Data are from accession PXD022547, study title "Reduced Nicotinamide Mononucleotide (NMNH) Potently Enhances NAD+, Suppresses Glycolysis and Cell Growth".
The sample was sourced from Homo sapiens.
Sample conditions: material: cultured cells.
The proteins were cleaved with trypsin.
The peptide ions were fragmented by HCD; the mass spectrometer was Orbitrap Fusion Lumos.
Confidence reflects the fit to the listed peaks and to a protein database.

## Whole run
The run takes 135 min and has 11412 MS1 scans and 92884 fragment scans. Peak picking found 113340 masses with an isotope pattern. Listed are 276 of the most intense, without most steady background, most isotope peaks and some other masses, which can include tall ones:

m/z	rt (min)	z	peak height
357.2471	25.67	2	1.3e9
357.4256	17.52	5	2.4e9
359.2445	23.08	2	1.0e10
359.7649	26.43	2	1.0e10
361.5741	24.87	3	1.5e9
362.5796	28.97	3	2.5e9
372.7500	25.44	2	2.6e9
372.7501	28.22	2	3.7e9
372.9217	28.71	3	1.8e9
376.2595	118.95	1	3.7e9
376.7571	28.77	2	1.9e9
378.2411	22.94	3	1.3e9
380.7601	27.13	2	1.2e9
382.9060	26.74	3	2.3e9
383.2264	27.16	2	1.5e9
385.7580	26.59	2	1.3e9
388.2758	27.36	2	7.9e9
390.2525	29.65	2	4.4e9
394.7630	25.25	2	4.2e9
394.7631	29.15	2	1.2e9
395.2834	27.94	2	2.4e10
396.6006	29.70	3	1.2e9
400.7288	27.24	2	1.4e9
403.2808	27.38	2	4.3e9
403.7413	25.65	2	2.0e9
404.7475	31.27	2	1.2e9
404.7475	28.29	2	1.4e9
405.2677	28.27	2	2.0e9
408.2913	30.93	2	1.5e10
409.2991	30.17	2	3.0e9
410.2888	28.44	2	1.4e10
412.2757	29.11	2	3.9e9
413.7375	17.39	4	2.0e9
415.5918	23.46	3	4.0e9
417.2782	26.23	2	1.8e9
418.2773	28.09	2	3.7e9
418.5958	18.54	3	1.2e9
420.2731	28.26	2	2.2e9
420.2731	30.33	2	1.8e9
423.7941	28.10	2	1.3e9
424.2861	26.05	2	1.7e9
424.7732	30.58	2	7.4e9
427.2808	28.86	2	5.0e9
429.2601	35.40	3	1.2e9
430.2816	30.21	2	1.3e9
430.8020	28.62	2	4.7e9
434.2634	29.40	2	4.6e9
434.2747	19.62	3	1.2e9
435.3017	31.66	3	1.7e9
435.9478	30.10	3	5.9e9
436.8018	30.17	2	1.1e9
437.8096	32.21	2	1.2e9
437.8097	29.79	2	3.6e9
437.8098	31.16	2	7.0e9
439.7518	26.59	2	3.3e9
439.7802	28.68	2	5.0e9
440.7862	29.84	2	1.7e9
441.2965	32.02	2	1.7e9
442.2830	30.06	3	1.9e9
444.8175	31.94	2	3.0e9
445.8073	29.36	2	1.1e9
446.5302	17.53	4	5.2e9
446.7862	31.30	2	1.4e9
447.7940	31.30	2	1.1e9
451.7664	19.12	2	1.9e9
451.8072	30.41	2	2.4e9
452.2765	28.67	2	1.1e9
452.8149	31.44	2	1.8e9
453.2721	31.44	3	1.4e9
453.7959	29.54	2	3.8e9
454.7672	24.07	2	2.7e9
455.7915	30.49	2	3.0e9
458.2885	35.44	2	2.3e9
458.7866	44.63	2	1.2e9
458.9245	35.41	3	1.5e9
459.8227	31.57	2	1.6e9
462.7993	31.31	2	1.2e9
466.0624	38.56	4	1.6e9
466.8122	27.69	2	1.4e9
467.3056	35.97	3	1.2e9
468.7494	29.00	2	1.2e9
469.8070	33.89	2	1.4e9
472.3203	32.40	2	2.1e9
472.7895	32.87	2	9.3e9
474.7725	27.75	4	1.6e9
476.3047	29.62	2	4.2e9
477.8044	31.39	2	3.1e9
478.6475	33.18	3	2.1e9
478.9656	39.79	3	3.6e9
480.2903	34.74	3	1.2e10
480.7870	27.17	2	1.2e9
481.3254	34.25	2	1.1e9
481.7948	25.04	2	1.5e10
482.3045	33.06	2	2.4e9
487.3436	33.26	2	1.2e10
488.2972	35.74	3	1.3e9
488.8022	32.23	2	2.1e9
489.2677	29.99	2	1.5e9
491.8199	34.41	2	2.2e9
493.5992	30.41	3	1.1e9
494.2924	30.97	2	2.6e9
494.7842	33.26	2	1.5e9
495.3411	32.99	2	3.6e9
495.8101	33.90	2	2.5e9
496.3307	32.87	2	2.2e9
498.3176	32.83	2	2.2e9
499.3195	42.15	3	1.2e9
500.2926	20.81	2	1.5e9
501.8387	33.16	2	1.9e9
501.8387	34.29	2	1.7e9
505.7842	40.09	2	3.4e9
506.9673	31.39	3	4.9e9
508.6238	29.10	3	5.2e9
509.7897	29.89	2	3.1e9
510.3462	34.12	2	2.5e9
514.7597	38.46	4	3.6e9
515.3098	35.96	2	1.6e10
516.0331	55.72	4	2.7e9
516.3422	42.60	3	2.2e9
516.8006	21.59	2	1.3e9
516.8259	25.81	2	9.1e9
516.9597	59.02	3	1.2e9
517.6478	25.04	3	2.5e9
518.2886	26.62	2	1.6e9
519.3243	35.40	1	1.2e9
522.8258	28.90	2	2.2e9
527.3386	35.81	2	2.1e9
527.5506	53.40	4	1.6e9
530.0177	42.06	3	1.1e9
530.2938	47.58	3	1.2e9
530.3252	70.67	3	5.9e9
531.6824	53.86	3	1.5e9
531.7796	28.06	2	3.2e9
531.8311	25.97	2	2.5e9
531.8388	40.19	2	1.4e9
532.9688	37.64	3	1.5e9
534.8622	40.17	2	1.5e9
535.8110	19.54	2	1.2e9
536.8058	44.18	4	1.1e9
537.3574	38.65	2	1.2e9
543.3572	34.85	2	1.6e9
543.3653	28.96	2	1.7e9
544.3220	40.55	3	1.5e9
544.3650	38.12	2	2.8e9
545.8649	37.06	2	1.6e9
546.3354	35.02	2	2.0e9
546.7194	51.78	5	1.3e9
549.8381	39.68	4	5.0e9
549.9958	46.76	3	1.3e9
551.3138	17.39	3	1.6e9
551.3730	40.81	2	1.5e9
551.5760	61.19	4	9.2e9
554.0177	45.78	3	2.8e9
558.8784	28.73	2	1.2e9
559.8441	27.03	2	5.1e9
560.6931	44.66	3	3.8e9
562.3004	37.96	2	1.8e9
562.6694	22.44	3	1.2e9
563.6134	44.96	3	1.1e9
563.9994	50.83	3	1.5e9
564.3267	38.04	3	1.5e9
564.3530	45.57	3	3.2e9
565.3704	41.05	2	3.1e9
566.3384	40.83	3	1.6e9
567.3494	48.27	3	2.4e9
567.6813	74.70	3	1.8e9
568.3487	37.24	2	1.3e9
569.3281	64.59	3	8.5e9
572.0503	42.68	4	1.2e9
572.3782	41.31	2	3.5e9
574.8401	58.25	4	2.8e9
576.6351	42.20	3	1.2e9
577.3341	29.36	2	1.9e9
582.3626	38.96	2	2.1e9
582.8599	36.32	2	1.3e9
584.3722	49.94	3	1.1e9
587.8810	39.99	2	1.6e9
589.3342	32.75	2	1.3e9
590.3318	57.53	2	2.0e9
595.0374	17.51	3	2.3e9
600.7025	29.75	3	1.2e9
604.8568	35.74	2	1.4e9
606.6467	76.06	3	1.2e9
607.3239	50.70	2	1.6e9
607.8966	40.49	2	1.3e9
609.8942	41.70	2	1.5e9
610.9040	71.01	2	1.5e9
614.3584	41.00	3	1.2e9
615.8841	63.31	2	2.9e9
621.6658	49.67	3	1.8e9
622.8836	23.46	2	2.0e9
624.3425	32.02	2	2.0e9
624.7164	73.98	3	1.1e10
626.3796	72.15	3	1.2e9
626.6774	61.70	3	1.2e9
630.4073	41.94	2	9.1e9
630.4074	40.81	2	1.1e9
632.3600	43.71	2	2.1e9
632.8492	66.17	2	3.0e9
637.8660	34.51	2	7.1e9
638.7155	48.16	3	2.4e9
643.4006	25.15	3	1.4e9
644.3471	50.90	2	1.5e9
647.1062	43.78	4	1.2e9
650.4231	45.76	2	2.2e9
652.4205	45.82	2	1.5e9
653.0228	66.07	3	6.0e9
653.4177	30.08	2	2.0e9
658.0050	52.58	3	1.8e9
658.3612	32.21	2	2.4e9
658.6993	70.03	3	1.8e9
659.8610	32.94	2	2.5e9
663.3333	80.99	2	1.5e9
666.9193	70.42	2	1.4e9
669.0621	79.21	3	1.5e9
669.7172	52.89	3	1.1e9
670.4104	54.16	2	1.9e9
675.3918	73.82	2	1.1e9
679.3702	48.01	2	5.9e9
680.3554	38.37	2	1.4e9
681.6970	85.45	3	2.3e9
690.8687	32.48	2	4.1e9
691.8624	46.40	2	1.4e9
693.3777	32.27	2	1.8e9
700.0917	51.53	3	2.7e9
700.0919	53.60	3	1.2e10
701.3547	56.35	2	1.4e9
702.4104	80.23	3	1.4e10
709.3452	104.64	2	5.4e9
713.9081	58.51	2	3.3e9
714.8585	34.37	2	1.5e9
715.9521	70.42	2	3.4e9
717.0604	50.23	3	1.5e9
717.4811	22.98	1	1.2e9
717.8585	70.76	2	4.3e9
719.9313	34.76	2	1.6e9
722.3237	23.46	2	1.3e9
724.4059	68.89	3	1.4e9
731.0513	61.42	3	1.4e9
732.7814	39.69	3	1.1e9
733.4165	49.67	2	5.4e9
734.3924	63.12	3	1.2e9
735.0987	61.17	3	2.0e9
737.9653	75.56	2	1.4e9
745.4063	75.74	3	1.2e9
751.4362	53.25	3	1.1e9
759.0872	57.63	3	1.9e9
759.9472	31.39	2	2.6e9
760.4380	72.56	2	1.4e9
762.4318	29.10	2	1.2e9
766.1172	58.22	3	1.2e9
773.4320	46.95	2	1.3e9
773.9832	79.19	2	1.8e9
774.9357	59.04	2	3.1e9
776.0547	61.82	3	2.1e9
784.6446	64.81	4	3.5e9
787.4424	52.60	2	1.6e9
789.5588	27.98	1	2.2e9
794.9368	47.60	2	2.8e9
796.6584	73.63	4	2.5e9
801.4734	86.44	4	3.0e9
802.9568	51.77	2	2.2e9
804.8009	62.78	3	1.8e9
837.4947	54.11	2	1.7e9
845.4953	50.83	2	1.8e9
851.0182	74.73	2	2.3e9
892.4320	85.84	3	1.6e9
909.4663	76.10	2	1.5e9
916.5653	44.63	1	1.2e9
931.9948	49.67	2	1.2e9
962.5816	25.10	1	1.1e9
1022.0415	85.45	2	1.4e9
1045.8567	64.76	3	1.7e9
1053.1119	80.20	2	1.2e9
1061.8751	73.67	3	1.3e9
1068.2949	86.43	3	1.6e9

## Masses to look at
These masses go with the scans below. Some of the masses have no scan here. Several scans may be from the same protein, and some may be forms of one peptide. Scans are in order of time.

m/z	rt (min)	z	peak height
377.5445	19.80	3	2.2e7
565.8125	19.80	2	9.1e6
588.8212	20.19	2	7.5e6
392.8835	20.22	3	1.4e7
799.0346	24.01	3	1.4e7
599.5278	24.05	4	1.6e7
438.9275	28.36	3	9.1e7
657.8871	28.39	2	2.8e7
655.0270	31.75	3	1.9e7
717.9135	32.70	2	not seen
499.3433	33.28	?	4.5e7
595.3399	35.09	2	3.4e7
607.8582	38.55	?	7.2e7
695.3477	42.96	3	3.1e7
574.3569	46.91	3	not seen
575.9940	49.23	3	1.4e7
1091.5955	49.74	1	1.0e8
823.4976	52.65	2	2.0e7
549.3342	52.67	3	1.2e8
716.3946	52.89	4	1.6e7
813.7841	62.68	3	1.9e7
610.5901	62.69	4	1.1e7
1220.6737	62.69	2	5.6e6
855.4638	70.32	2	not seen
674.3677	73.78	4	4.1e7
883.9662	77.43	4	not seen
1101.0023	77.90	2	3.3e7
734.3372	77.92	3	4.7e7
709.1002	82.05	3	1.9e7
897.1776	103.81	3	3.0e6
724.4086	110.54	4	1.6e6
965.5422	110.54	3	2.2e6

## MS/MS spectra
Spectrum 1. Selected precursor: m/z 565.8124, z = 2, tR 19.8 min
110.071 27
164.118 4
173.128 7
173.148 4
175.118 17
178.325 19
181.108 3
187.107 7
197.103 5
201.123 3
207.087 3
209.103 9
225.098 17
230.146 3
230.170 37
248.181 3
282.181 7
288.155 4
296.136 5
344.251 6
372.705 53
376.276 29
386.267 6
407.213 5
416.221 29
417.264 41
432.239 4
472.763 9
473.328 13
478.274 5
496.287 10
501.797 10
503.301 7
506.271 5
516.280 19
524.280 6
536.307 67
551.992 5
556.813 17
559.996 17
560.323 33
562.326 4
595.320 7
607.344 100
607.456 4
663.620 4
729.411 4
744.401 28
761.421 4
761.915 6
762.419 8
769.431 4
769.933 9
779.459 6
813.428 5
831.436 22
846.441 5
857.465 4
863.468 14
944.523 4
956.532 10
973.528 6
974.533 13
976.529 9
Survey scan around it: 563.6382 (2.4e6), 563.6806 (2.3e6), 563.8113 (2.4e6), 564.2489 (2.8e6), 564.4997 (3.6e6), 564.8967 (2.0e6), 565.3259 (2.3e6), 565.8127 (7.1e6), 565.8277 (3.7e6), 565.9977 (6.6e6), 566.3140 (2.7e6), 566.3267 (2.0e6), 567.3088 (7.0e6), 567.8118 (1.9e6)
Labelled peaks: [(376.276, "y1 +K[TMT6plex]"), (536.307, "y2 +C[Carbamidomethyl]"), (607.344, "y3 +A"), (744.401, "y4 +H"), (372.705, "y4++"), (831.436, "y5 +S"), (416.221, "y5++"), (944.523, "y6 +L"), (472.763, "y6++"), (516.280, "y7++ +S"), (187.107, "b2 +VS"), (524.280, "b5 +LSH"), (595.320, "b6 +A"), (813.428, "y5-H2O"), (407.213, "y5-H2O++"), (282.181, "b3-H2O"), (506.271, "b5-H2O"), (496.287, "a5"), (556.813, "prec-H2O++"), (173.128, "int SL-CO"), (181.108, "int HA-CO"), (197.103, "int SH-CO"), (201.123, "int SL"), (207.087, "int SH-H2O"), (209.103, "int HA"), (225.098, "int SH"), (288.155, "int SLS"), (296.136, "int SHA"), (110.071, "Imm-H"), (230.170, "cleaved tag")]
Shortlist:
  VSLSHAC[Carbamidomethyl]K[TMT6plex] (confidence 99%)
From: tRNA (guanine(26)-N(2))-dimethyltransferase (TRMT1, Q9NXH9)

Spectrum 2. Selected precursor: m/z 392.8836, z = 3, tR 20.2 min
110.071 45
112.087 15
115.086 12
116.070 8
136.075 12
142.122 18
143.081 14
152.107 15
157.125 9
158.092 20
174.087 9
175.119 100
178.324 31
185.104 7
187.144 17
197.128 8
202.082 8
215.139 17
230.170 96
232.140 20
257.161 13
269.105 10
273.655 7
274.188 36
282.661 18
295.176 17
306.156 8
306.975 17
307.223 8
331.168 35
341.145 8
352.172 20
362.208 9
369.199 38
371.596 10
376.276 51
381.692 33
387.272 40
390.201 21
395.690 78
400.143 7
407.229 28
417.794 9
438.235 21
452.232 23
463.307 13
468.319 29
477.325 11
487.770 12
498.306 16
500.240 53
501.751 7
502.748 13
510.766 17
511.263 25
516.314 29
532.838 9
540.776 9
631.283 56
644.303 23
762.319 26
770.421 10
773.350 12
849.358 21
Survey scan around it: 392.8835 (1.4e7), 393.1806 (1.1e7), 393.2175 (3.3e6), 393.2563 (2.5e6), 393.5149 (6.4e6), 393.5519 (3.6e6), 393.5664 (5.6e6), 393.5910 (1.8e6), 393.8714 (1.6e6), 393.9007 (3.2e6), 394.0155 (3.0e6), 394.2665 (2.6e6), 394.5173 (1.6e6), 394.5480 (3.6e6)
Labelled peaks: [(175.119, "y1 +R"), (274.188, "y2 +V"), (387.272, "y3 +L"), (516.314, "y4 +E"), (390.201, "b1 +[TMT6plex]-C[Carbamidomethyl]"), (273.655, "b2++ +R"), (331.168, "b3++ +D"), (395.690, "b4++ +E"), (452.232, "b5++ +L"), (158.092, "y1-NH3"), (257.161, "y2-NH3"), (498.306, "y4-H2O"), (770.421, "y6-NH3"), (644.303, "b3-NH3"), (773.350, "b4-NH3"), (362.208, "a1"), (112.087, "Imm-R-NH3"), (230.170, "cleaved tag")]
Shortlist:
  [TMT6plex]-C[Carbamidomethyl]RDELVR (confidence 99%)
From: Centromere protein F (CENPF, P49454)

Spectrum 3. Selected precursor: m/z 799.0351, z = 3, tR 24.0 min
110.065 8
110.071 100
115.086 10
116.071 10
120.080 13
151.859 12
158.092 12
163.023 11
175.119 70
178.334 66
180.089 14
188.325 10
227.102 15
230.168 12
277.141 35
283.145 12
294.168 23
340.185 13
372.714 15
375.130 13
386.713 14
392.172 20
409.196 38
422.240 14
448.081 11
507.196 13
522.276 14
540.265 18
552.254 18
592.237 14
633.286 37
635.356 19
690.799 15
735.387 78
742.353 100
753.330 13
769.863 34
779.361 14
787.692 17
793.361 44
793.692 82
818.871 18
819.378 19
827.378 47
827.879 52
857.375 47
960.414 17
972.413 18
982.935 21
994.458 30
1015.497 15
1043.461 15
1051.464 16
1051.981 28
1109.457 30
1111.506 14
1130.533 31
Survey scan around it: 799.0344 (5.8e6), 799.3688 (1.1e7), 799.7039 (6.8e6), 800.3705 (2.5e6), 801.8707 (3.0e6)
Labelled peaks: [(175.119, "y1 +R"), (742.353, "y5"), (857.375, "y6 +D"), (972.413, "y7 +D"), (1109.457, "y8 +H"), (633.286, "y9++ +R"), (690.799, "y10++ +D"), (1051.464, "y16++"), (294.168, "b2 +HR"), (409.196, "b3 +D"), (522.276, "b4 +L"), (635.356, "b5 +L"), (386.713, "b6++ +H"), (1015.497, "b8 +NE"), (1130.533, "b9 +D"), (769.863, "b12++ +RHD"), (827.378, "b13++ +D"), (158.092, "y1-NH3"), (277.141, "b2-NH3"), (392.172, "b3-NH3"), (818.871, "b13-NH3++"), (793.361, "prec-NH3+++"), (110.071, "Imm-H"), (120.080, "Imm-F"), (793.692, "prec-NH3+++ 13C"), (819.378, "b13-NH3++ 13C"), (827.879, "b13++ 13C")]
Shortlist:
  HRDLLHNEDRHDDYFQER (confidence 99%)
From: Cleavage and polyadenylation specificity factor subunit 7 (CPSF7, Q8N684)

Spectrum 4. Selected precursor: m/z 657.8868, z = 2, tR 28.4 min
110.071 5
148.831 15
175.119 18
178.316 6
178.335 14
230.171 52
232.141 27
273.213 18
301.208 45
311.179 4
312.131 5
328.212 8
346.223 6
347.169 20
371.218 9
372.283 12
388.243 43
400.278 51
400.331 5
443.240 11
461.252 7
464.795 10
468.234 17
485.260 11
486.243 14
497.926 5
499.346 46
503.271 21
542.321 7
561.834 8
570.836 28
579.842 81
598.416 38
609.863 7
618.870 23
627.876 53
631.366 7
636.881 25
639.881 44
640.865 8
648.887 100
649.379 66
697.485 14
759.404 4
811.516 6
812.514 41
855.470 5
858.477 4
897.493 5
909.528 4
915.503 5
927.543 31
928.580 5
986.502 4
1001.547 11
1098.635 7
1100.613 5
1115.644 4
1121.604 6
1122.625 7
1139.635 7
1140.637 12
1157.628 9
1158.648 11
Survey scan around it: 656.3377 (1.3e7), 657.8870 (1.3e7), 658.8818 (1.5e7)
Labelled peaks: [(175.119, "y1 +R"), (232.141, "y2 +G"), (388.243, "y3 +R"), (503.271, "y4 +D"), (915.503, "y8"), (301.208, "b1 +[TMT6plex]-A"), (400.278, "b2 +V"), (499.346, "b3 +V"), (598.416, "b4 +V"), (697.485, "b5 +V"), (812.514, "b6 +D"), (927.543, "b7 +D"), (542.321, "b8++ +R"), (570.836, "b9++ +G"), (371.218, "y3-NH3"), (485.260, "y4-H2O"), (486.243, "y4-NH3"), (897.493, "y8-H2O"), (909.528, "b7-H2O"), (561.834, "b9-H2O++"), (273.213, "a1"), (372.283, "a2"), (648.887, "prec-H2O++"), (649.379, "prec-NH3++"), (230.171, "cleaved tag")]
Shortlist:
  [TMT6plex]-AVVVVDDRGR (confidence 99%)
From: Paraspeckle component 1 (PSPC1, Q8WXF1)

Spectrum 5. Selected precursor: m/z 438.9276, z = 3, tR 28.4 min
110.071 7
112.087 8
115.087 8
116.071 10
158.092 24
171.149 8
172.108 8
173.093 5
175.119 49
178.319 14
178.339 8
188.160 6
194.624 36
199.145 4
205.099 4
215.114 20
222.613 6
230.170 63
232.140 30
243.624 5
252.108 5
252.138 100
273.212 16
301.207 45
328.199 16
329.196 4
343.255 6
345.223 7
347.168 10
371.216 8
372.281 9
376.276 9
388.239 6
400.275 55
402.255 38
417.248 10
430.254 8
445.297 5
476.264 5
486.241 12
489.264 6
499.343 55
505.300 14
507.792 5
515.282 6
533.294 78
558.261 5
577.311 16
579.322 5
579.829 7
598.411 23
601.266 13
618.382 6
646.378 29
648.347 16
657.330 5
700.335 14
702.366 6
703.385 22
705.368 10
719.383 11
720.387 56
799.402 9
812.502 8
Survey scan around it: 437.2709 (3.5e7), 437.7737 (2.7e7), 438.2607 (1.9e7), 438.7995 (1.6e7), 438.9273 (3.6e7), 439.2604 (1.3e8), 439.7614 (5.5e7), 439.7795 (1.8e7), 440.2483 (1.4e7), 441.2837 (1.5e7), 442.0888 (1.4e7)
The same neutral mass as scan 4, in a different charge state and at about the same time. The peaks in common include that scan's b1, b2, b3, b4, b6, y1, y2 and y3.
Labelled peaks: [(175.119, "y1 +R"), (232.140, "y2 +G"), (388.239, "y3 +R"), (194.624, "y3++"), (252.138, "y4++ +D"), (507.792, "y9++"), (301.207, "b1 +[TMT6plex]-A"), (400.275, "b2 +V"), (499.343, "b3 +V"), (598.411, "b4 +V"), (812.502, "b6 +VD"), (158.092, "y1-NH3"), (215.114, "y2-NH3"), (371.216, "y3-NH3"), (486.241, "y4-NH3"), (243.624, "y4-NH3++"), (601.266, "y5-NH3"), (700.335, "y6-NH3"), (799.402, "y7-NH3"), (273.212, "a1"), (372.281, "a2"), (171.149, "int VV-CO"), (199.145, "int VV"), (112.087, "Imm-R-NH3"), (230.170, "cleaved tag")]
Shortlist:
  [TMT6plex]-AVVVVDDRGR (confidence 99%)
From: Paraspeckle component 1 (PSPC1, Q8WXF1)

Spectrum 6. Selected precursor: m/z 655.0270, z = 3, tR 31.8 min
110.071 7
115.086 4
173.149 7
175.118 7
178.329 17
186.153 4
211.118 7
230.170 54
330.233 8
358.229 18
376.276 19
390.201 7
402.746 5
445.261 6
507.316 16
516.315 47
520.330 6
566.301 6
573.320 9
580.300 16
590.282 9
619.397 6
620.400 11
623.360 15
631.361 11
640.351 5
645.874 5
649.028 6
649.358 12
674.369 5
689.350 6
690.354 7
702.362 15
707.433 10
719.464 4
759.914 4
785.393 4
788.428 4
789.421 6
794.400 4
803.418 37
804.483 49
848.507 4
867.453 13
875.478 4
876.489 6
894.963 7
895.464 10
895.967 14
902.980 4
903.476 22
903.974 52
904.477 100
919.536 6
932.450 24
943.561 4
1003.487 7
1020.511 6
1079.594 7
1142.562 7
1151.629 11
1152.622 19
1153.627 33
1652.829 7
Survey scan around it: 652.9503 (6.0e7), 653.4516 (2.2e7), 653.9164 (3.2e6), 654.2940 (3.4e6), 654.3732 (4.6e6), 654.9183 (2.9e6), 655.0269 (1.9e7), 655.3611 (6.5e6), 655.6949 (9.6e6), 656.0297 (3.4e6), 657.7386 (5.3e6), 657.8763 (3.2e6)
Labelled peaks: [(376.276, "y1 +K[TMT6plex]"), (507.316, "y2 +M"), (620.400, "y3 +I"), (707.433, "y4 +S"), (804.483, "y5 +P"), (402.746, "y5++"), (516.315, "y7++ +AR"), (631.361, "y9++ +TE"), (759.914, "y11++ +QE"), (358.229, "b1 +[TMT6plex]-Q"), (445.261, "b2 +S"), (573.320, "b3 +Q"), (702.362, "b4 +E"), (803.418, "b5 +T"), (932.450, "b6 +E"), (1003.487, "b7 +A"), (580.300, "b8++ +R"), (794.400, "b12++"), (943.561, "y6-NH3"), (785.393, "b5-H2O"), (1142.562, "b8-NH3"), (330.233, "a1"), (674.369, "a4"), (649.028, "prec-H2O+++"), (649.358, "prec-NH3+++"), (230.170, "cleaved tag")]
Shortlist:
  [TMT6plex]-QSQETEARPSIMK[TMT6plex] (confidence 99%)
From: Zinc finger protein 638 (ZNF638, Q14966)
Likely also present: [TMT6plex]-C[Carbamidomethyl]AEVVSGK[TMT6plex] (2+), giving y3 520.330, b3 590.282, y4 619.397, b4 689.350

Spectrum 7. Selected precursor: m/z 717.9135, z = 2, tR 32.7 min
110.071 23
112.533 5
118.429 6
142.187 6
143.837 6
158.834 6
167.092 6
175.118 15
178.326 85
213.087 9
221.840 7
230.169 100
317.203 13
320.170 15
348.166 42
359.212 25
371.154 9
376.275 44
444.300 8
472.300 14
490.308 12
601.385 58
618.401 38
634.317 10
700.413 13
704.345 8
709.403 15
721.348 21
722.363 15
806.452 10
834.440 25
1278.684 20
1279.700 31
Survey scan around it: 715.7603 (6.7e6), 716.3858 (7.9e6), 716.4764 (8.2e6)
Labelled peaks: [(376.275, "y1 +K[TMT6plex]"), (601.385, "y3 +PQ"), (317.203, "b1 +[TMT6plex]-S"), (634.317, "b4 +ETS"), (721.348, "b5 +S"), (834.440, "b6 +L"), (709.403, "prec-NH3++"), (230.169, "cleaved tag")]
Shortlist:
  [TMT6plex]-SETSSLPQK[TMT6plex] (confidence 98%)
From: Cilia- and flagella-associated protein 36 (CFAP36, Q96G28)

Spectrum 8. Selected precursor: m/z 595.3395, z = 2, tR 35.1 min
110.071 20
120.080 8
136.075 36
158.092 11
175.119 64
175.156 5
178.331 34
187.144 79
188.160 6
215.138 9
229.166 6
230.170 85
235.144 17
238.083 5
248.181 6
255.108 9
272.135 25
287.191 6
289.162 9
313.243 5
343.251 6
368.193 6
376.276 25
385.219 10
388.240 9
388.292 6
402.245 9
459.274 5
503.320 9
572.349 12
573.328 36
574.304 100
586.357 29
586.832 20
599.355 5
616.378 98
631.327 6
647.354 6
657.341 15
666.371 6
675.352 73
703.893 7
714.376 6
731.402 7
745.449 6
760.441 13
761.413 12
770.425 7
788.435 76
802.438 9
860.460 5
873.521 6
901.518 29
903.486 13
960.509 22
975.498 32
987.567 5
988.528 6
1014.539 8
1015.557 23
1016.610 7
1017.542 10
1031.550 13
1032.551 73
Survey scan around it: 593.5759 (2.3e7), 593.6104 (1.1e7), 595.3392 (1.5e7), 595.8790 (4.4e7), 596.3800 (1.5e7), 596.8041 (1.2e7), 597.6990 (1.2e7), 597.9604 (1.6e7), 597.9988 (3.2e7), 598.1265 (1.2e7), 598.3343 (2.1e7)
Labelled peaks: [(175.119, "y1 +R"), (289.162, "y2 +N"), (402.245, "y3 +L"), (616.378, "y5 +TL"), (731.402, "y6 +D"), (802.438, "y7 +A"), (903.486, "y8 +T"), (287.191, "b1 +[TMT6plex]-G"), (388.240, "b2 +T"), (459.274, "b3 +A"), (574.304, "b4 +D"), (675.352, "b5 +T"), (788.435, "b6 +L"), (901.518, "b7 +L"), (1015.557, "b8 +N"), (158.092, "y1-NH3"), (272.135, "y2-NH3"), (385.219, "y3-NH3"), (599.355, "y5-NH3"), (714.376, "y6-NH3"), (657.341, "b5-H2O"), (770.425, "b6-H2O"), (647.354, "a5"), (760.441, "a6"), (873.521, "a7"), (987.567, "a8"), (586.832, "prec-NH3++"), (187.144, "int TL-CO"), (215.138, "int TL"), (230.170, "cleaved tag")]
Shortlist:
  [TMT6plex]-GTADTLLNR (confidence 99%)
From: Phosphatidylserine lipase ABHD16A (ABHD16A, O95870)

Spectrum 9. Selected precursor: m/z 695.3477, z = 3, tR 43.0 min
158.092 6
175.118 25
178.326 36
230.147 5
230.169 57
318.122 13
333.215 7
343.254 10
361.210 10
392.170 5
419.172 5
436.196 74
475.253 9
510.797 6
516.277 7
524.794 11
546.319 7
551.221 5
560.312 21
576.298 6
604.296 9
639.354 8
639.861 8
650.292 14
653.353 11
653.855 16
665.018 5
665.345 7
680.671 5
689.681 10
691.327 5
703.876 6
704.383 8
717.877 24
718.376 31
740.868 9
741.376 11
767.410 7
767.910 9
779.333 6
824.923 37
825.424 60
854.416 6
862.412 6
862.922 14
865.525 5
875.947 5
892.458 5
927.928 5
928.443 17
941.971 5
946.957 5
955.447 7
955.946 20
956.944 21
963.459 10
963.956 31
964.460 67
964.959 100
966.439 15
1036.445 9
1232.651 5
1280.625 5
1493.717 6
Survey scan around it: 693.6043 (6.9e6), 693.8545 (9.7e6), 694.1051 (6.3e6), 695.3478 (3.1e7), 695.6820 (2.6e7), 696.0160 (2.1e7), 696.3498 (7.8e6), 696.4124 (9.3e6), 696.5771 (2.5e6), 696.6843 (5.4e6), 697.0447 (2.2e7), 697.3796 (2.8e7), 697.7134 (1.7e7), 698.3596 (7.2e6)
Labelled peaks: [(175.118, "y1 +R"), (436.196, "y3 +TC[Carbamidomethyl]"), (551.221, "y4 +D"), (650.292, "y5 +V"), (779.333, "y6 +E"), (1036.445, "y8 +AW"), (740.868, "y10++ +SK[TMT6plex]"), (862.412, "y12++ +NE"), (361.210, "b1 +[TMT6plex]-M"), (475.253, "b2 +N"), (604.296, "b3 +E"), (691.327, "b4 +S"), (524.794, "b5++ +K[TMT6plex]"), (560.312, "b6++ +A"), (653.353, "b7++ +W"), (717.877, "b8++ +E"), (767.410, "b9++ +V"), (824.923, "b10++ +D"), (955.447, "b12++ +TC[Carbamidomethyl]"), (158.092, "y1-NH3"), (318.122, "y2-NH3"), (419.172, "y3-NH3"), (516.277, "b5-NH3++"), (946.957, "b12-NH3++"), (333.215, "a1"), (576.298, "a3"), (689.681, "prec-NH3+++"), (230.169, "cleaved tag"), (653.855, "b7++ 13C"), (718.376, "b8++ 13C"), (741.376, "y10++ 13C"), (767.910, "b9++ 13C"), (825.424, "b10++ 13C")]
Shortlist:
  [TMT6plex]-MNESK[TMT6plex]AWEVDTC[Carbamidomethyl]R (confidence 99%)
From: Coatomer subunit alpha (COPA, P53621)

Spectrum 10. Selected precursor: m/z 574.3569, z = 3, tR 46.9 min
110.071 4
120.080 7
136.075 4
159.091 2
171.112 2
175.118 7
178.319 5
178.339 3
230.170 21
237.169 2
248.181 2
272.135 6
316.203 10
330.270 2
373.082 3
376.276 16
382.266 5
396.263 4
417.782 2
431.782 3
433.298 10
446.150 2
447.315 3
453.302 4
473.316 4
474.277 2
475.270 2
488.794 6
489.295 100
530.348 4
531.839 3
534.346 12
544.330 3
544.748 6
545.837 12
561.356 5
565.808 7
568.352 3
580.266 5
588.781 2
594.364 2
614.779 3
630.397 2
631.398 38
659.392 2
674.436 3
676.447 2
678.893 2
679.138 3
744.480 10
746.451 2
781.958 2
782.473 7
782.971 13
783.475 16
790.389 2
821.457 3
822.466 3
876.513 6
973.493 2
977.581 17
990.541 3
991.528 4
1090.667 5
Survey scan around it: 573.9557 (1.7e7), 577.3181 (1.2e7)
Labelled peaks: [(376.276, "y1 +K[TMT6plex]"), (433.298, "y2 +G"), (534.346, "y3 +T"), (631.398, "y4 +P"), (316.203, "y4++"), (744.480, "y5 +I"), (396.263, "b3++ +[TMT6plex]-K[TMT6plex]GF"), (431.782, "b4++ +A"), (977.581, "b5 +D"), (489.295, "b5++"), (1090.667, "b6 +I"), (545.837, "b6++"), (594.364, "b7++ +P"), (568.352, "prec-H2O+++"), (120.080, "Imm-F"), (230.170, "cleaved tag")]
Shortlist:
  [TMT6plex]-K[TMT6plex]GFADIPTGK[TMT6plex] (confidence 99%)
From: Centromere protein F (CENPF, P49454)

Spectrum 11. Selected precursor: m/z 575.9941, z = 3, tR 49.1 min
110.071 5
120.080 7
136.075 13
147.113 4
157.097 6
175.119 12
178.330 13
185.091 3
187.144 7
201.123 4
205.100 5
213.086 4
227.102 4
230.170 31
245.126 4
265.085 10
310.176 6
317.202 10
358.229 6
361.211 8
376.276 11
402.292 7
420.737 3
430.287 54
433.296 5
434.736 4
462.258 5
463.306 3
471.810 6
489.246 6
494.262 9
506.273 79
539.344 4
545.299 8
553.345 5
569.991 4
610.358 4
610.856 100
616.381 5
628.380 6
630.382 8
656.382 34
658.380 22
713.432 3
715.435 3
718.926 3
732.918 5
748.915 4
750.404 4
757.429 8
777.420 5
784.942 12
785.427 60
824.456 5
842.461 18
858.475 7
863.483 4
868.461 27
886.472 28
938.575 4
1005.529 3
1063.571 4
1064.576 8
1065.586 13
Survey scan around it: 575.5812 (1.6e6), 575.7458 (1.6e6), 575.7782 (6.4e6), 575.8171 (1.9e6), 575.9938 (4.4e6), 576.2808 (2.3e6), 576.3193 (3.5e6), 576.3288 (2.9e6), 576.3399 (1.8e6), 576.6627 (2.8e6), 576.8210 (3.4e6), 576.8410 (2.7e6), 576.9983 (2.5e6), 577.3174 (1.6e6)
Labelled peaks: [(175.119, "y1 +R"), (506.273, "y4 +PFS"), (358.229, "b1 +[TMT6plex]-Q"), (471.810, "b4++ +LNK[TMT6plex]"), (553.345, "b5++ +Y"), (610.856, "b6++ +D"), (732.918, "b8++ +PF"), (245.126, "y2-NH3"), (489.246, "y4-NH3"), (569.991, "prec-H2O+++"), (863.483, "prec++"), (750.404, "int NK[TMT6plex]YD"), (120.080, "Imm-F"), (136.075, "Imm-Y"), (230.170, "cleaved tag")]
Shortlist:
  [TMT6plex]-QLNK[TMT6plex]YDPFSR (confidence 99%)
From: CCAAT/enhancer-binding protein zeta (CEBPZ, Q03701)

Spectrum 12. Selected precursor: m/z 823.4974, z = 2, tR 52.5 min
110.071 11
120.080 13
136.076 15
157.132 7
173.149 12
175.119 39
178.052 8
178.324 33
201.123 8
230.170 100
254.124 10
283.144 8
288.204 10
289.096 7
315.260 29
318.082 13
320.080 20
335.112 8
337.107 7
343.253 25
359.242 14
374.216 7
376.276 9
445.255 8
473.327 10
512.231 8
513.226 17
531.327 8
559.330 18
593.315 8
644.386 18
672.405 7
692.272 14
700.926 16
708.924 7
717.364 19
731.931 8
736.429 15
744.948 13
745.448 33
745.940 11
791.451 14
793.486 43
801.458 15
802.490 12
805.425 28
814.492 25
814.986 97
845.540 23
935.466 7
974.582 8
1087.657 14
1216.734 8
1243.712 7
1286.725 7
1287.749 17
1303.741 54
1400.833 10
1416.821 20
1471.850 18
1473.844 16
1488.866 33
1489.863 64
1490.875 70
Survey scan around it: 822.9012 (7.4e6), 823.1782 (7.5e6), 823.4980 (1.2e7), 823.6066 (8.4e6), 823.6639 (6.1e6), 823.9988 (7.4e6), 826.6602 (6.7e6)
Labelled peaks: [(175.119, "y1 +R"), (359.242, "y3 +IA"), (845.540, "y5 +K[TMT6plex]E"), (974.582, "y6 +E"), (1087.657, "y7 +I"), (1216.734, "y8 +E"), (1303.741, "y9 +S"), (343.253, "b1 +[TMT6plex]-I"), (559.330, "b3 +SE"), (672.405, "b4 +I"), (801.458, "b5 +E"), (1287.749, "b7 +K[TMT6plex]E"), (644.386, "b7++"), (1400.833, "b8 +I"), (700.926, "b8++"), (1471.850, "b9 +A"), (736.429, "b9++"), (1286.725, "y9-NH3"), (315.260, "a1"), (531.327, "a3"), (814.492, "prec-H2O++"), (814.986, "prec-NH3++"), (230.170, "cleaved tag")]
Shortlist:
  [TMT6plex]-ISEIEK[TMT6plex]EIAR (confidence 99%)
From: Developmentally-regulated GTP-binding protein 2 (DRG2, P55039)

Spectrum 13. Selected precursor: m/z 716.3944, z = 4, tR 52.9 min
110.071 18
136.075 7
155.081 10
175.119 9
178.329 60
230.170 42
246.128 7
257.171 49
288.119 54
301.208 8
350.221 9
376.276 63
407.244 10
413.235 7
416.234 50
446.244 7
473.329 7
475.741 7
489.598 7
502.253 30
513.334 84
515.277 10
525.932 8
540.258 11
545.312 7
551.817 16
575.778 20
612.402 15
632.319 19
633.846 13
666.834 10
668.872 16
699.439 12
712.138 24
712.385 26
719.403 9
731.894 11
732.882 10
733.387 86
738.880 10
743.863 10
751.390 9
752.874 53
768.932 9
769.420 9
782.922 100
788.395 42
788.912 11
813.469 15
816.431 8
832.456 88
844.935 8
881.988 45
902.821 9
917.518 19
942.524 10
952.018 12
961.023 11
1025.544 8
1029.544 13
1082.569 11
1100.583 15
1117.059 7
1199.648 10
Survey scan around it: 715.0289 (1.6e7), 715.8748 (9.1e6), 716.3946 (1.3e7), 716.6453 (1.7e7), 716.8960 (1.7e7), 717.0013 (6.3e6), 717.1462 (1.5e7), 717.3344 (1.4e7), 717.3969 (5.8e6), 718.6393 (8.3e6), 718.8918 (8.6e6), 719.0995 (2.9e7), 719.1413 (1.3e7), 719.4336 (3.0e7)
Labelled peaks: [(376.276, "y1 +K[TMT6plex]"), (513.334, "y2 +H"), (257.171, "y2++"), (612.402, "y3 +V"), (699.439, "y4 +S"), (350.221, "y4++"), (813.469, "y5 +N"), (407.244, "y5++"), (942.524, "y6 +E"), (1029.544, "y7 +S"), (515.277, "y7++"), (1100.583, "y8 +A"), (1199.648, "y9 +V"), (301.208, "b1 +[TMT6plex]-A"), (416.234, "b2 +N[Deamidated]"), (551.817, "b7++"), (668.872, "b9++ +YA"), (733.387, "b10++ +E"), (782.922, "b11++ +V"), (832.456, "b12++ +V"), (881.988, "b13++ +V"), (917.518, "b14++ +A"), (961.023, "b15++ +S"), (1025.544, "b16++ +E"), (1082.569, "b17++ +N"), (952.018, "b15-H2O++"), (712.138, "prec-NH3++++"), (288.119, "int ASE"), (110.071, "Imm-H"), (136.075, "Imm-Y"), (230.170, "cleaved tag"), (712.385, "prec-NH3++++ 13C")]
Shortlist:
  [TMT6plex]-AN[Deamidated]GQSK[TMT6plex]GYAEVVVASENSVHK[TMT6plex] (confidence 99%)
From: Cleavage and polyadenylation specificity factor subunit 7 (CPSF7, Q8N684)

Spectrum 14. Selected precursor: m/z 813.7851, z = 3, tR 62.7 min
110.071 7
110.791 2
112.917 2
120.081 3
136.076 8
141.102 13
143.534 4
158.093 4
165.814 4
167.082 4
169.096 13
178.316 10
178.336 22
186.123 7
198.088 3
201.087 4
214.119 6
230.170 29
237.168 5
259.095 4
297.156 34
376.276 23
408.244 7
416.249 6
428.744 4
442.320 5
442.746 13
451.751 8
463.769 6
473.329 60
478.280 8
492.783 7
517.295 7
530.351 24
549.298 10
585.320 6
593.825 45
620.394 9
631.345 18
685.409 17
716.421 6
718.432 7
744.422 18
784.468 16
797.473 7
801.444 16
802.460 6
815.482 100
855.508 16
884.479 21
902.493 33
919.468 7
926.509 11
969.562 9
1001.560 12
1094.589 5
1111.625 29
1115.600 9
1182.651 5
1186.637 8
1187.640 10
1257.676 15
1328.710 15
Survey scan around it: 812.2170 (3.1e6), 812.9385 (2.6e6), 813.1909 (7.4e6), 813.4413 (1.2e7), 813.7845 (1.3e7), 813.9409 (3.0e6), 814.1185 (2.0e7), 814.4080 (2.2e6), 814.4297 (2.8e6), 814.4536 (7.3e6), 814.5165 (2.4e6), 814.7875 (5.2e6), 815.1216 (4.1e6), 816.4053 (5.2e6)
Labelled peaks: [(376.276, "y1 +K[TMT6plex]"), (473.329, "y2 +P"), (237.168, "y2++"), (530.351, "y3 +G"), (718.432, "y5 +ST"), (815.482, "y6 +P"), (408.244, "y6++"), (1111.625, "y9 +PAQ"), (1182.651, "y10 +A"), (416.249, "b1 +[TMT6plex]-W"), (517.295, "b2 +T"), (631.345, "b3 +N"), (744.422, "b4 +L"), (801.444, "b5 +G"), (902.493, "b6 +T"), (1001.560, "b7 +V"), (1115.600, "b8 +N"), (1186.637, "b9 +A"), (1257.676, "b10 +A"), (1328.710, "b11 +A"), (797.473, "y6-H2O"), (926.509, "y7-NH3"), (1094.589, "y9-NH3"), (884.479, "b6-H2O"), (141.102, "int AP-CO"), (169.096, "int AP"), (186.123, "int VN-CO"), (214.119, "int VN"), (297.156, "int PAQ"), (230.170, "cleaved tag"), (1187.640, "b9 13C")]
Shortlist:
  [TMT6plex]-WTNLGTVNAAAPAQPSTGPK[TMT6plex] (confidence 99%)
From: Amyloid beta A4 precursor protein-binding family B member 1-interacting protein (APBB1IP, Q7Z5R6)

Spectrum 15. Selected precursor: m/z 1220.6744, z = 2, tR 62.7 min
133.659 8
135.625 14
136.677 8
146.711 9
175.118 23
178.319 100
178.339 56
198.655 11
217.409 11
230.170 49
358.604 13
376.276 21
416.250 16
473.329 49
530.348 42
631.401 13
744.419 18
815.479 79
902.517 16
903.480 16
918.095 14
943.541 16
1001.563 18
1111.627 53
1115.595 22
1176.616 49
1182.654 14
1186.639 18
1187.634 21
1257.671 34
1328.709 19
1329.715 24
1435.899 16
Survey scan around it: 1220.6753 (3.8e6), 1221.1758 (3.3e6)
Labelled peaks: [(376.276, "y1 +K[TMT6plex]"), (473.329, "y2 +P"), (530.348, "y3 +G"), (631.401, "y4 +T"), (815.479, "y6 +PS"), (943.541, "y7 +Q"), (1111.627, "y9 +PA"), (1182.654, "y10 +A"), (416.250, "b1 +[TMT6plex]-W"), (744.419, "b4 +TNL"), (1001.563, "b7 +GTV"), (1115.595, "b8 +N"), (1186.639, "b9 +A"), (1257.671, "b10 +A"), (1328.709, "b11 +A"), (230.170, "cleaved tag"), (1187.634, "b9 13C"), (1329.715, "b11 13C")]
Shortlist:
  [TMT6plex]-WTNLGTVNAAAPAQPSTGPK[TMT6plex] picked at isotope +1 (confidence 99%)
From: Amyloid beta A4 precursor protein-binding family B member 1-interacting protein (APBB1IP, Q7Z5R6)

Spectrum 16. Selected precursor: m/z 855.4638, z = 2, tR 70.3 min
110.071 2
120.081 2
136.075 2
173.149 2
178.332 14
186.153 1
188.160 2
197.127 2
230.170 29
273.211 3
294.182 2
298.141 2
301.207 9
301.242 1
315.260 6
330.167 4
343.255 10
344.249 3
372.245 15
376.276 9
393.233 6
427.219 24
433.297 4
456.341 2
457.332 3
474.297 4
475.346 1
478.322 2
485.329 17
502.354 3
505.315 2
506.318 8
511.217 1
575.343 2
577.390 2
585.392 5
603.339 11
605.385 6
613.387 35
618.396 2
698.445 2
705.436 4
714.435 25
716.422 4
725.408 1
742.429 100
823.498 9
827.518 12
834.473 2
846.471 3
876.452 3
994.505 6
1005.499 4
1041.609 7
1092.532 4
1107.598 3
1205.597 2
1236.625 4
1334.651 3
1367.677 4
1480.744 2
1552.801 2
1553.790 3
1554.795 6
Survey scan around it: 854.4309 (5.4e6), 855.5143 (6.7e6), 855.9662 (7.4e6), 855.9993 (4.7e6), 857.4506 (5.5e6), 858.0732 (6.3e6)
Labelled peaks: [(376.276, "y1 +K[TMT6plex]"), (505.315, "y2 +E"), (618.396, "y3 +L"), (705.436, "y4 +S"), (834.473, "y5 +E"), (994.505, "y6 +C[Carbamidomethyl]"), (1107.598, "y7 +I"), (1236.625, "y8 +E"), (1367.677, "y9 +M"), (343.255, "b1 +[TMT6plex]-L"), (474.297, "b2 +M"), (603.339, "b3 +E"), (716.422, "b4 +I"), (876.452, "b5 +C[Carbamidomethyl]"), (1005.499, "b6 +E"), (1092.532, "b7 +S"), (1205.597, "b8 +L"), (1334.651, "b9 +E"), (315.260, "a1"), (575.343, "a3"), (846.471, "prec-H2O++"), (230.170, "cleaved tag")]
Shortlist:
  [TMT6plex]-LMEIC[Carbamidomethyl]ESLEK[TMT6plex] (confidence 99%)
From: Centromere protein F (CENPF, P49454)

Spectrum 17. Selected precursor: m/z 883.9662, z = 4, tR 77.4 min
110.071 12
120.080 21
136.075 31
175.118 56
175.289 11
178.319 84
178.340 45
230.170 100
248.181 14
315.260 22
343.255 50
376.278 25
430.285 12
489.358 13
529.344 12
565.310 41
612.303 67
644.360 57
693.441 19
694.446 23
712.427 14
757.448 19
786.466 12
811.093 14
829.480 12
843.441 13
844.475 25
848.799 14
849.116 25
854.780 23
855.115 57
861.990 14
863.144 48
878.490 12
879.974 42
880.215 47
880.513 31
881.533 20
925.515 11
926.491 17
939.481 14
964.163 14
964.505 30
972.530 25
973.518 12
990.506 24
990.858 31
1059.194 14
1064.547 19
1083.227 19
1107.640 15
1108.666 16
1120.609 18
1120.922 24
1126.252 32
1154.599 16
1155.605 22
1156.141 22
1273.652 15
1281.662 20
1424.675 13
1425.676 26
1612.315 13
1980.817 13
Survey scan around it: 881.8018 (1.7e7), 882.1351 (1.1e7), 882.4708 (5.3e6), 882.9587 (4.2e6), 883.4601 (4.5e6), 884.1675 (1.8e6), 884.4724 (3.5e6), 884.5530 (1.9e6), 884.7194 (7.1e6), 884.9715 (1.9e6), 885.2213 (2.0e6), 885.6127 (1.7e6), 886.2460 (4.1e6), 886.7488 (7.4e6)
Labelled peaks: none
Shortlist: no confident match

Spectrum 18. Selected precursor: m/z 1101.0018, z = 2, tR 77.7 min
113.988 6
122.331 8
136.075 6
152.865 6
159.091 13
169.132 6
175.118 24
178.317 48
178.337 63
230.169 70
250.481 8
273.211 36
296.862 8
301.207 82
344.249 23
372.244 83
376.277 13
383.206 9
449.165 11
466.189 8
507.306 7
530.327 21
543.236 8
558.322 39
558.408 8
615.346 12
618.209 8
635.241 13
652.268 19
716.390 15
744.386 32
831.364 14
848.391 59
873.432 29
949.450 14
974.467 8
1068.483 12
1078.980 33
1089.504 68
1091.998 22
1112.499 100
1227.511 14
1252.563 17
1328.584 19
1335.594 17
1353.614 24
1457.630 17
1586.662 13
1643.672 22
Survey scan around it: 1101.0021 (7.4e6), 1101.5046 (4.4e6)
Labelled peaks: [(175.118, "y1 +R"), (466.189, "y3 +C[Carbamidomethyl]M"), (652.268, "y4 +W"), (848.391, "y6 +PV"), (949.450, "y7 +T"), (1112.499, "y8 +Y"), (1227.511, "y9 +D"), (1328.584, "y10 +T"), (1457.630, "y11 +E"), (1586.662, "y12 +E"), (1643.672, "y13 +G"), (301.207, "b1 +[TMT6plex]-A"), (372.244, "b2 +A"), (558.322, "b3 +W"), (615.346, "b4 +G"), (744.386, "b5 +E"), (873.432, "b6 +E"), (974.467, "b7 +T"), (1089.504, "b8 +D"), (1252.563, "b9 +Y"), (1353.614, "b10 +T"), (449.165, "y3-NH3"), (635.241, "y4-NH3"), (831.364, "y6-NH3"), (1335.594, "b10-H2O"), (273.211, "a1"), (344.249, "a2"), (530.327, "a3"), (716.390, "a5"), (1091.998, "prec-H2O++"), (383.206, "int PVW"), (543.236, "int PVWC[Carbamidomethyl]"), (136.075, "Imm-Y"), (159.091, "Imm-W"), (230.169, "cleaved tag")]
Shortlist:
  [TMT6plex]-AAWGEETDYTPVWC[Carbamidomethyl]MR (confidence 99%)
From: Uroporphyrinogen decarboxylase (UROD, P06132)

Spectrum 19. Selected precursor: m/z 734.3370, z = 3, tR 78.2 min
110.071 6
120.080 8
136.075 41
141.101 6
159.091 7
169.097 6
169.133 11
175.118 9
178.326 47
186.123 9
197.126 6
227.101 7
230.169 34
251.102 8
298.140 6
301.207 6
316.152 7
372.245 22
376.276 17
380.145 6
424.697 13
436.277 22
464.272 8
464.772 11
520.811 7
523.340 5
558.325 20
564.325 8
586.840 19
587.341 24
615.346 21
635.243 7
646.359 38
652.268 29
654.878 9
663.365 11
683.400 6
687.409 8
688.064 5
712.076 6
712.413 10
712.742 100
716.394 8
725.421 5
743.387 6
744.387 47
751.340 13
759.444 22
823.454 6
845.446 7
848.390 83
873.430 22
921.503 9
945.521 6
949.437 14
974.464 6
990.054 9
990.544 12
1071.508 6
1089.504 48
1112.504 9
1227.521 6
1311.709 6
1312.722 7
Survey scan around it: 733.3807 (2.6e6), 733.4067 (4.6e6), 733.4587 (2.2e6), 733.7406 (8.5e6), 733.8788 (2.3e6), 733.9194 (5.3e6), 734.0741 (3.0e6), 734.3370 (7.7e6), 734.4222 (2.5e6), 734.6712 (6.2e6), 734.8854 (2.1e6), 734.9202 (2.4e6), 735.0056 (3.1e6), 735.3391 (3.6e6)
The same neutral mass as scan 18, in a different charge state and at about the same time. Shared peaks include that scan's b6, b8, y1, y4, y6, y7, y8 and y9.
Labelled peaks: [(175.118, "y1 +R"), (652.268, "y4 +WC[Carbamidomethyl]M"), (751.340, "y5 +V"), (848.390, "y6 +P"), (424.697, "y6++"), (949.437, "y7 +T"), (1112.504, "y8 +Y"), (1227.521, "y9 +D"), (301.207, "b1 +[TMT6plex]-A"), (372.245, "b2 +A"), (558.325, "b3 +W"), (615.346, "b4 +G"), (744.387, "b5 +E"), (873.430, "b6 +E"), (1089.504, "b8 +TD"), (635.243, "y4-NH3"), (716.394, "a5"), (169.133, "int PV-CO"), (197.126, "int PV"), (380.145, "int TDY"), (136.075, "Imm-Y"), (159.091, "Imm-W"), (230.169, "cleaved tag")]
Shortlist:
  [TMT6plex]-AAWGEETDYTPVWC[Carbamidomethyl]MR (confidence 99%)
From: Uroporphyrinogen decarboxylase (UROD, P06132)

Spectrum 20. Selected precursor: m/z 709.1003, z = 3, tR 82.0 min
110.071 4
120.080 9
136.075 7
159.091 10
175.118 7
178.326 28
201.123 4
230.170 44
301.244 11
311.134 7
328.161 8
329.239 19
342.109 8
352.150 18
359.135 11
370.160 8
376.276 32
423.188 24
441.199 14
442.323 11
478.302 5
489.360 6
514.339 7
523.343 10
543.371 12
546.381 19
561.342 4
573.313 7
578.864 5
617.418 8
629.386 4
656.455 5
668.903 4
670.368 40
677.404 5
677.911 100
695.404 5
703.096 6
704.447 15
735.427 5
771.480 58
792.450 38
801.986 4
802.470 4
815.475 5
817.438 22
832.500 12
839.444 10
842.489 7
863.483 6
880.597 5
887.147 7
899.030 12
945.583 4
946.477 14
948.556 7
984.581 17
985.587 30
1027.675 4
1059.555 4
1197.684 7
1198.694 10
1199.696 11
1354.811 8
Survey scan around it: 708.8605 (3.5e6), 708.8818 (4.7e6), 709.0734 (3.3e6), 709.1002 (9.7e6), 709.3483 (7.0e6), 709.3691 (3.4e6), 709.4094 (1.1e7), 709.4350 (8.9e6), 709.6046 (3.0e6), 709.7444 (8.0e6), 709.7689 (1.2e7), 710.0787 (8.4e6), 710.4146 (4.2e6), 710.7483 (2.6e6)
Labelled peaks: [(376.276, "y1 +K[TMT6plex]"), (523.343, "y2 +F"), (880.597, "y3 +K[TMT6plex]"), (1027.675, "y4 +F"), (514.339, "y4++"), (578.864, "y5++ +E"), (629.386, "y6++ +T"), (1354.811, "y7 +P"), (677.911, "y7++"), (735.427, "y8++ +D"), (842.489, "y10++ +TI"), (899.030, "y11++ +L"), (329.239, "b1 +[TMT6plex]-V"), (442.323, "b2 +L"), (543.371, "b3 +T"), (656.455, "b4 +I"), (771.480, "b5 +D"), (801.986, "b10++"), (668.903, "y7-H2O++"), (301.244, "a1"), (703.096, "prec-H2O+++"), (120.080, "Imm-F"), (230.170, "cleaved tag")]
Shortlist:
  [TMT6plex]-VLTIDPTEFK[TMT6plex]FK[TMT6plex] (confidence 99%)
From: Coatomer subunit alpha (COPA, P53621)

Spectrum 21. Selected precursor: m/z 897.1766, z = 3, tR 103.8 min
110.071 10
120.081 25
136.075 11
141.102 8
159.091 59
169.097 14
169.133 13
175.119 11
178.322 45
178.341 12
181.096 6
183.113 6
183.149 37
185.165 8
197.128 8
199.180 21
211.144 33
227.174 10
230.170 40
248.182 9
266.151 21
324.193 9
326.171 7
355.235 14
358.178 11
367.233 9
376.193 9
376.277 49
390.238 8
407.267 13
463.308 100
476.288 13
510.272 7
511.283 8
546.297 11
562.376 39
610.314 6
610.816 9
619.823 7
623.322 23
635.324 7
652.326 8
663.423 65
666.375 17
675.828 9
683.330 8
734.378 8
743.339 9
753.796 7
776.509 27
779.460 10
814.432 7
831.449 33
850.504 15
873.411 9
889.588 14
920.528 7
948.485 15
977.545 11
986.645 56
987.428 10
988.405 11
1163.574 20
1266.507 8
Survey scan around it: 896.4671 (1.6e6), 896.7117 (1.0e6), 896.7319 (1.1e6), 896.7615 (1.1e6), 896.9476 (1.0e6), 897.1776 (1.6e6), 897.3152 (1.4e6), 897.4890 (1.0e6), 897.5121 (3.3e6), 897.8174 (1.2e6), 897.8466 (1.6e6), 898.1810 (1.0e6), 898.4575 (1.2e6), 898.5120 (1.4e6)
Labelled peaks: [(376.277, "y1 +K[TMT6plex]"), (463.308, "y2 +S"), (562.376, "y3 +V"), (663.423, "y4 +T"), (776.509, "y5 +L"), (889.588, "y6 +L"), (986.645, "y7 +P"), (227.174, "b2 +LL"), (355.235, "b3 +Q"), (977.545, "b9"), (199.180, "a2"), (141.102, "int PA-CO"), (169.097, "int PA"), (183.149, "int PI-CO"), (211.144, "int PI"), (266.151, "int PPA"), (326.171, "int PLD"), (358.178, "int PIM[Oxidation]"), (476.288, "int PPAPI"), (623.322, "int PPAPIM[Oxidation]"), (159.091, "Imm-W"), (230.170, "cleaved tag")]
Shortlist:
  LLQPPAPIM[Oxidation]PLDTNWPLLTVSK[TMT6plex] (confidence 85%)
From: Coatomer subunit alpha (COPA, P53621)

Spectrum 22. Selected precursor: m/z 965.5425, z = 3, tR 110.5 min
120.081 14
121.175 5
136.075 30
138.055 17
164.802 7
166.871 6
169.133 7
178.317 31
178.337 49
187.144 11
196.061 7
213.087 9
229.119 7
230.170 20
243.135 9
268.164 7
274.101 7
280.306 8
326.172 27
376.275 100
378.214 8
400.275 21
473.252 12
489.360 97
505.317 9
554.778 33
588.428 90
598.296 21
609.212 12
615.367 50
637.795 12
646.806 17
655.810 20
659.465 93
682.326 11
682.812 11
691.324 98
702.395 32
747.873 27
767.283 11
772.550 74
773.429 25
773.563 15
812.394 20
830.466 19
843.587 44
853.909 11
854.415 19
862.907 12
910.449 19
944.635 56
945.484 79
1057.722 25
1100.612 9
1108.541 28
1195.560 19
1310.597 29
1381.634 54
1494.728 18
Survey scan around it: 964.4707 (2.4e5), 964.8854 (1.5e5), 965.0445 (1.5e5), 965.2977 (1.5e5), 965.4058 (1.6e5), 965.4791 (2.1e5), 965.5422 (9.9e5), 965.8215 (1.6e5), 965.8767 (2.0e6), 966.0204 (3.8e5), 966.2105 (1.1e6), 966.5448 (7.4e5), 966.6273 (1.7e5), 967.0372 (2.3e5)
Labelled peaks: [(376.275, "y1 +K[TMT6plex]"), (489.360, "y2 +I"), (588.428, "y3 +V"), (659.465, "y4 +A"), (772.550, "y5 +I"), (843.587, "y6 +A"), (944.635, "y7 +T"), (1057.722, "y8 +L"), (400.275, "b2 +[TMT6plex]-AV"), (615.367, "b5 +SGA"), (702.395, "b6 +S"), (773.429, "b7 +A"), (945.484, "b9 +GD"), (1108.541, "b10 +Y"), (1310.597, "b12 +SD"), (1381.634, "b13 +A"), (1494.728, "b14 +I"), (243.135, "int IE"), (274.101, "int SDA"), (136.075, "Imm-Y"), (230.170, "cleaved tag")]
Shortlist:
  [TMT6plex]-AVSGASAGDYSDAIETLLTAIAVIK[TMT6plex] (confidence 99%)
From: Cleavage and polyadenylation specificity factor subunit 7 (CPSF7, Q8N684)

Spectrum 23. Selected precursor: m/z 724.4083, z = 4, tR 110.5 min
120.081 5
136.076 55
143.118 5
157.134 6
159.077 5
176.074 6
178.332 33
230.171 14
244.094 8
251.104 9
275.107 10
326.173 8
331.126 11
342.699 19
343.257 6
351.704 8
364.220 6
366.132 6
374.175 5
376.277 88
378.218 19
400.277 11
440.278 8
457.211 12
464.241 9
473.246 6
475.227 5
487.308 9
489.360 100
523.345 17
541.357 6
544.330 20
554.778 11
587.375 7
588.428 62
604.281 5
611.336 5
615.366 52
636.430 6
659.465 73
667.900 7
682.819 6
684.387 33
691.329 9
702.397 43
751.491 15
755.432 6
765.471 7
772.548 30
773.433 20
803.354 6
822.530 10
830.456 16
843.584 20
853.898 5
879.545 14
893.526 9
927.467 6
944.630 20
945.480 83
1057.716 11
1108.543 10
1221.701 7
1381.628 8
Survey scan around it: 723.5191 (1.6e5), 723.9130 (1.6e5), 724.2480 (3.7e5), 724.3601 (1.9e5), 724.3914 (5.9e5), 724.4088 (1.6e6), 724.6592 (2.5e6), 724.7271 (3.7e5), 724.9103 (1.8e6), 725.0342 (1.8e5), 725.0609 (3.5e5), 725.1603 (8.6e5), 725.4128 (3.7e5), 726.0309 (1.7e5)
Same neutral mass as scan 22, in a different charge state and at about the same time. Recurring here: scan 22's y1, y2, y3, y4, y5, y6, y7 and y8.
Labelled peaks: [(376.277, "y1 +K[TMT6plex]"), (489.360, "y2 +I"), (588.428, "y3 +V"), (659.465, "y4 +A"), (772.548, "y5 +I"), (843.584, "y6 +A"), (944.630, "y7 +T"), (1057.716, "y8 +L"), (636.430, "y10++ +TL"), (400.277, "b2 +[TMT6plex]-AV"), (487.308, "b3 +S"), (544.330, "b4 +G"), (615.366, "b5 +A"), (702.397, "b6 +S"), (773.433, "b7 +A"), (830.456, "b8 +G"), (945.480, "b9 +D"), (1108.543, "b10 +Y"), (1381.628, "b13 +SDA"), (684.387, "b6-H2O"), (755.432, "b7-H2O"), (927.467, "b9-H2O"), (587.375, "a5"), (159.077, "int AS"), (244.094, "int AGD"), (251.104, "int YS"), (331.126, "int SAGD"), (366.132, "int DYS"), (136.076, "Imm-Y"), (230.171, "cleaved tag")]
Shortlist:
  [TMT6plex]-AVSGASAGDYSDAIETLLTAIAVIK[TMT6plex] (confidence 99%)
From: Cleavage and polyadenylation specificity factor subunit 7 (CPSF7, Q8N684)

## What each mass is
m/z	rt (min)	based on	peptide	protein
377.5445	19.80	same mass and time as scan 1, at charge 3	VSLSHAC[Carbamidomethyl]K[TMT6plex]	TRMT1
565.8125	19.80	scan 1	VSLSHAC[Carbamidomethyl]K[TMT6plex]	TRMT1
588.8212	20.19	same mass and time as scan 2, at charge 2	[TMT6plex]-C[Carbamidomethyl]RDELVR	CENPF
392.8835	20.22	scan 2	[TMT6plex]-C[Carbamidomethyl]RDELVR	CENPF
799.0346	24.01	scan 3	HRDLLHNEDRHDDYFQER	CPSF7
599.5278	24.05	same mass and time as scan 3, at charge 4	HRDLLHNEDRHDDYFQER	CPSF7
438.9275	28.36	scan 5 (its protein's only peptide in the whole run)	[TMT6plex]-AVVVVDDRGR	PSPC1 (rests on one peptide)
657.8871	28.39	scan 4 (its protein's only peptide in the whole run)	[TMT6plex]-AVVVVDDRGR	PSPC1 (rests on one peptide)
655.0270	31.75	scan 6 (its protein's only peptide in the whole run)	[TMT6plex]-QSQETEARPSIMK[TMT6plex]	ZNF638 (rests on one peptide)
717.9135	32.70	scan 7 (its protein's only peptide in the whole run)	[TMT6plex]-SETSSLPQK[TMT6plex]	CFAP36 (rests on one peptide)
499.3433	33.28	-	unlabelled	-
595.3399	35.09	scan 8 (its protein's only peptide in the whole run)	[TMT6plex]-GTADTLLNR	ABHD16A (rests on one peptide)
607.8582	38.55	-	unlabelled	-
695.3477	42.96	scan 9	[TMT6plex]-MNESK[TMT6plex]AWEVDTC[Carbamidomethyl]R	COPA
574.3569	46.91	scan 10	[TMT6plex]-K[TMT6plex]GFADIPTGK[TMT6plex]	CENPF
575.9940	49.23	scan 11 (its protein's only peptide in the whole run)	[TMT6plex]-QLNK[TMT6plex]YDPFSR	CEBPZ (rests on one peptide)
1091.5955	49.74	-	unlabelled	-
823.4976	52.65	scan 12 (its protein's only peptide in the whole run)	[TMT6plex]-ISEIEK[TMT6plex]EIAR	DRG2 (rests on one peptide)
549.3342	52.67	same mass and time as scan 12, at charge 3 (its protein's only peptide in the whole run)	[TMT6plex]-ISEIEK[TMT6plex]EIAR	DRG2 (rests on one peptide)
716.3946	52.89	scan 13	[TMT6plex]-AN[Deamidated]GQSK[TMT6plex]GYAEVVVASENSVHK[TMT6plex]	CPSF7
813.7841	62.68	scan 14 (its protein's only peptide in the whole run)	[TMT6plex]-WTNLGTVNAAAPAQPSTGPK[TMT6plex]	APBB1IP (rests on one peptide)
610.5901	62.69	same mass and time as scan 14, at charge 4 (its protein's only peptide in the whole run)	[TMT6plex]-WTNLGTVNAAAPAQPSTGPK[TMT6plex]	APBB1IP (rests on one peptide)
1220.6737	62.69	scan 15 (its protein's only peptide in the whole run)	[TMT6plex]-WTNLGTVNAAAPAQPSTGPK[TMT6plex] picked at isotope +1	APBB1IP (rests on one peptide)
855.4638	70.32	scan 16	[TMT6plex]-LMEIC[Carbamidomethyl]ESLEK[TMT6plex]	CENPF
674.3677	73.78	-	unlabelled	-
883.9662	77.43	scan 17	unlabelled	-
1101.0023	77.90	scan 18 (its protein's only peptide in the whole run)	[TMT6plex]-AAWGEETDYTPVWC[Carbamidomethyl]MR	UROD (rests on one peptide)
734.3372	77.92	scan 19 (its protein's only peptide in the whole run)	[TMT6plex]-AAWGEETDYTPVWC[Carbamidomethyl]MR	UROD (rests on one peptide)
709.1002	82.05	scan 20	[TMT6plex]-VLTIDPTEFK[TMT6plex]FK[TMT6plex]	COPA
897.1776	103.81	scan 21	LLQPPAPIM[Oxidation]PLDTNWPLLTVSK[TMT6plex]	COPA
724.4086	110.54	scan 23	[TMT6plex]-AVSGASAGDYSDAIETLLTAIAVIK[TMT6plex]	CPSF7
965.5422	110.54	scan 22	[TMT6plex]-AVSGASAGDYSDAIETLLTAIAVIK[TMT6plex]	CPSF7

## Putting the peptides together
- Scans 2, 10 and 16: 3 peptides of Centromere protein F (CENPF, P49454). These scans cover residues 72-81, 339-345 and 2987-2996 of its 3114 residues.
- Scans 3, 13, 22 and 23: 3 peptides of Cleavage and polyadenylation specificity factor subunit 7 (CPSF7, Q8N684). These scans cover residues 120-140, 355-379 and 438-455 of its 471 residues.
- Scans 9, 20 and 21: 3 peptides of Coatomer subunit alpha (COPA, P53621). These scans cover residues 234-246, 589-600 and 794-815 of its 1224 residues.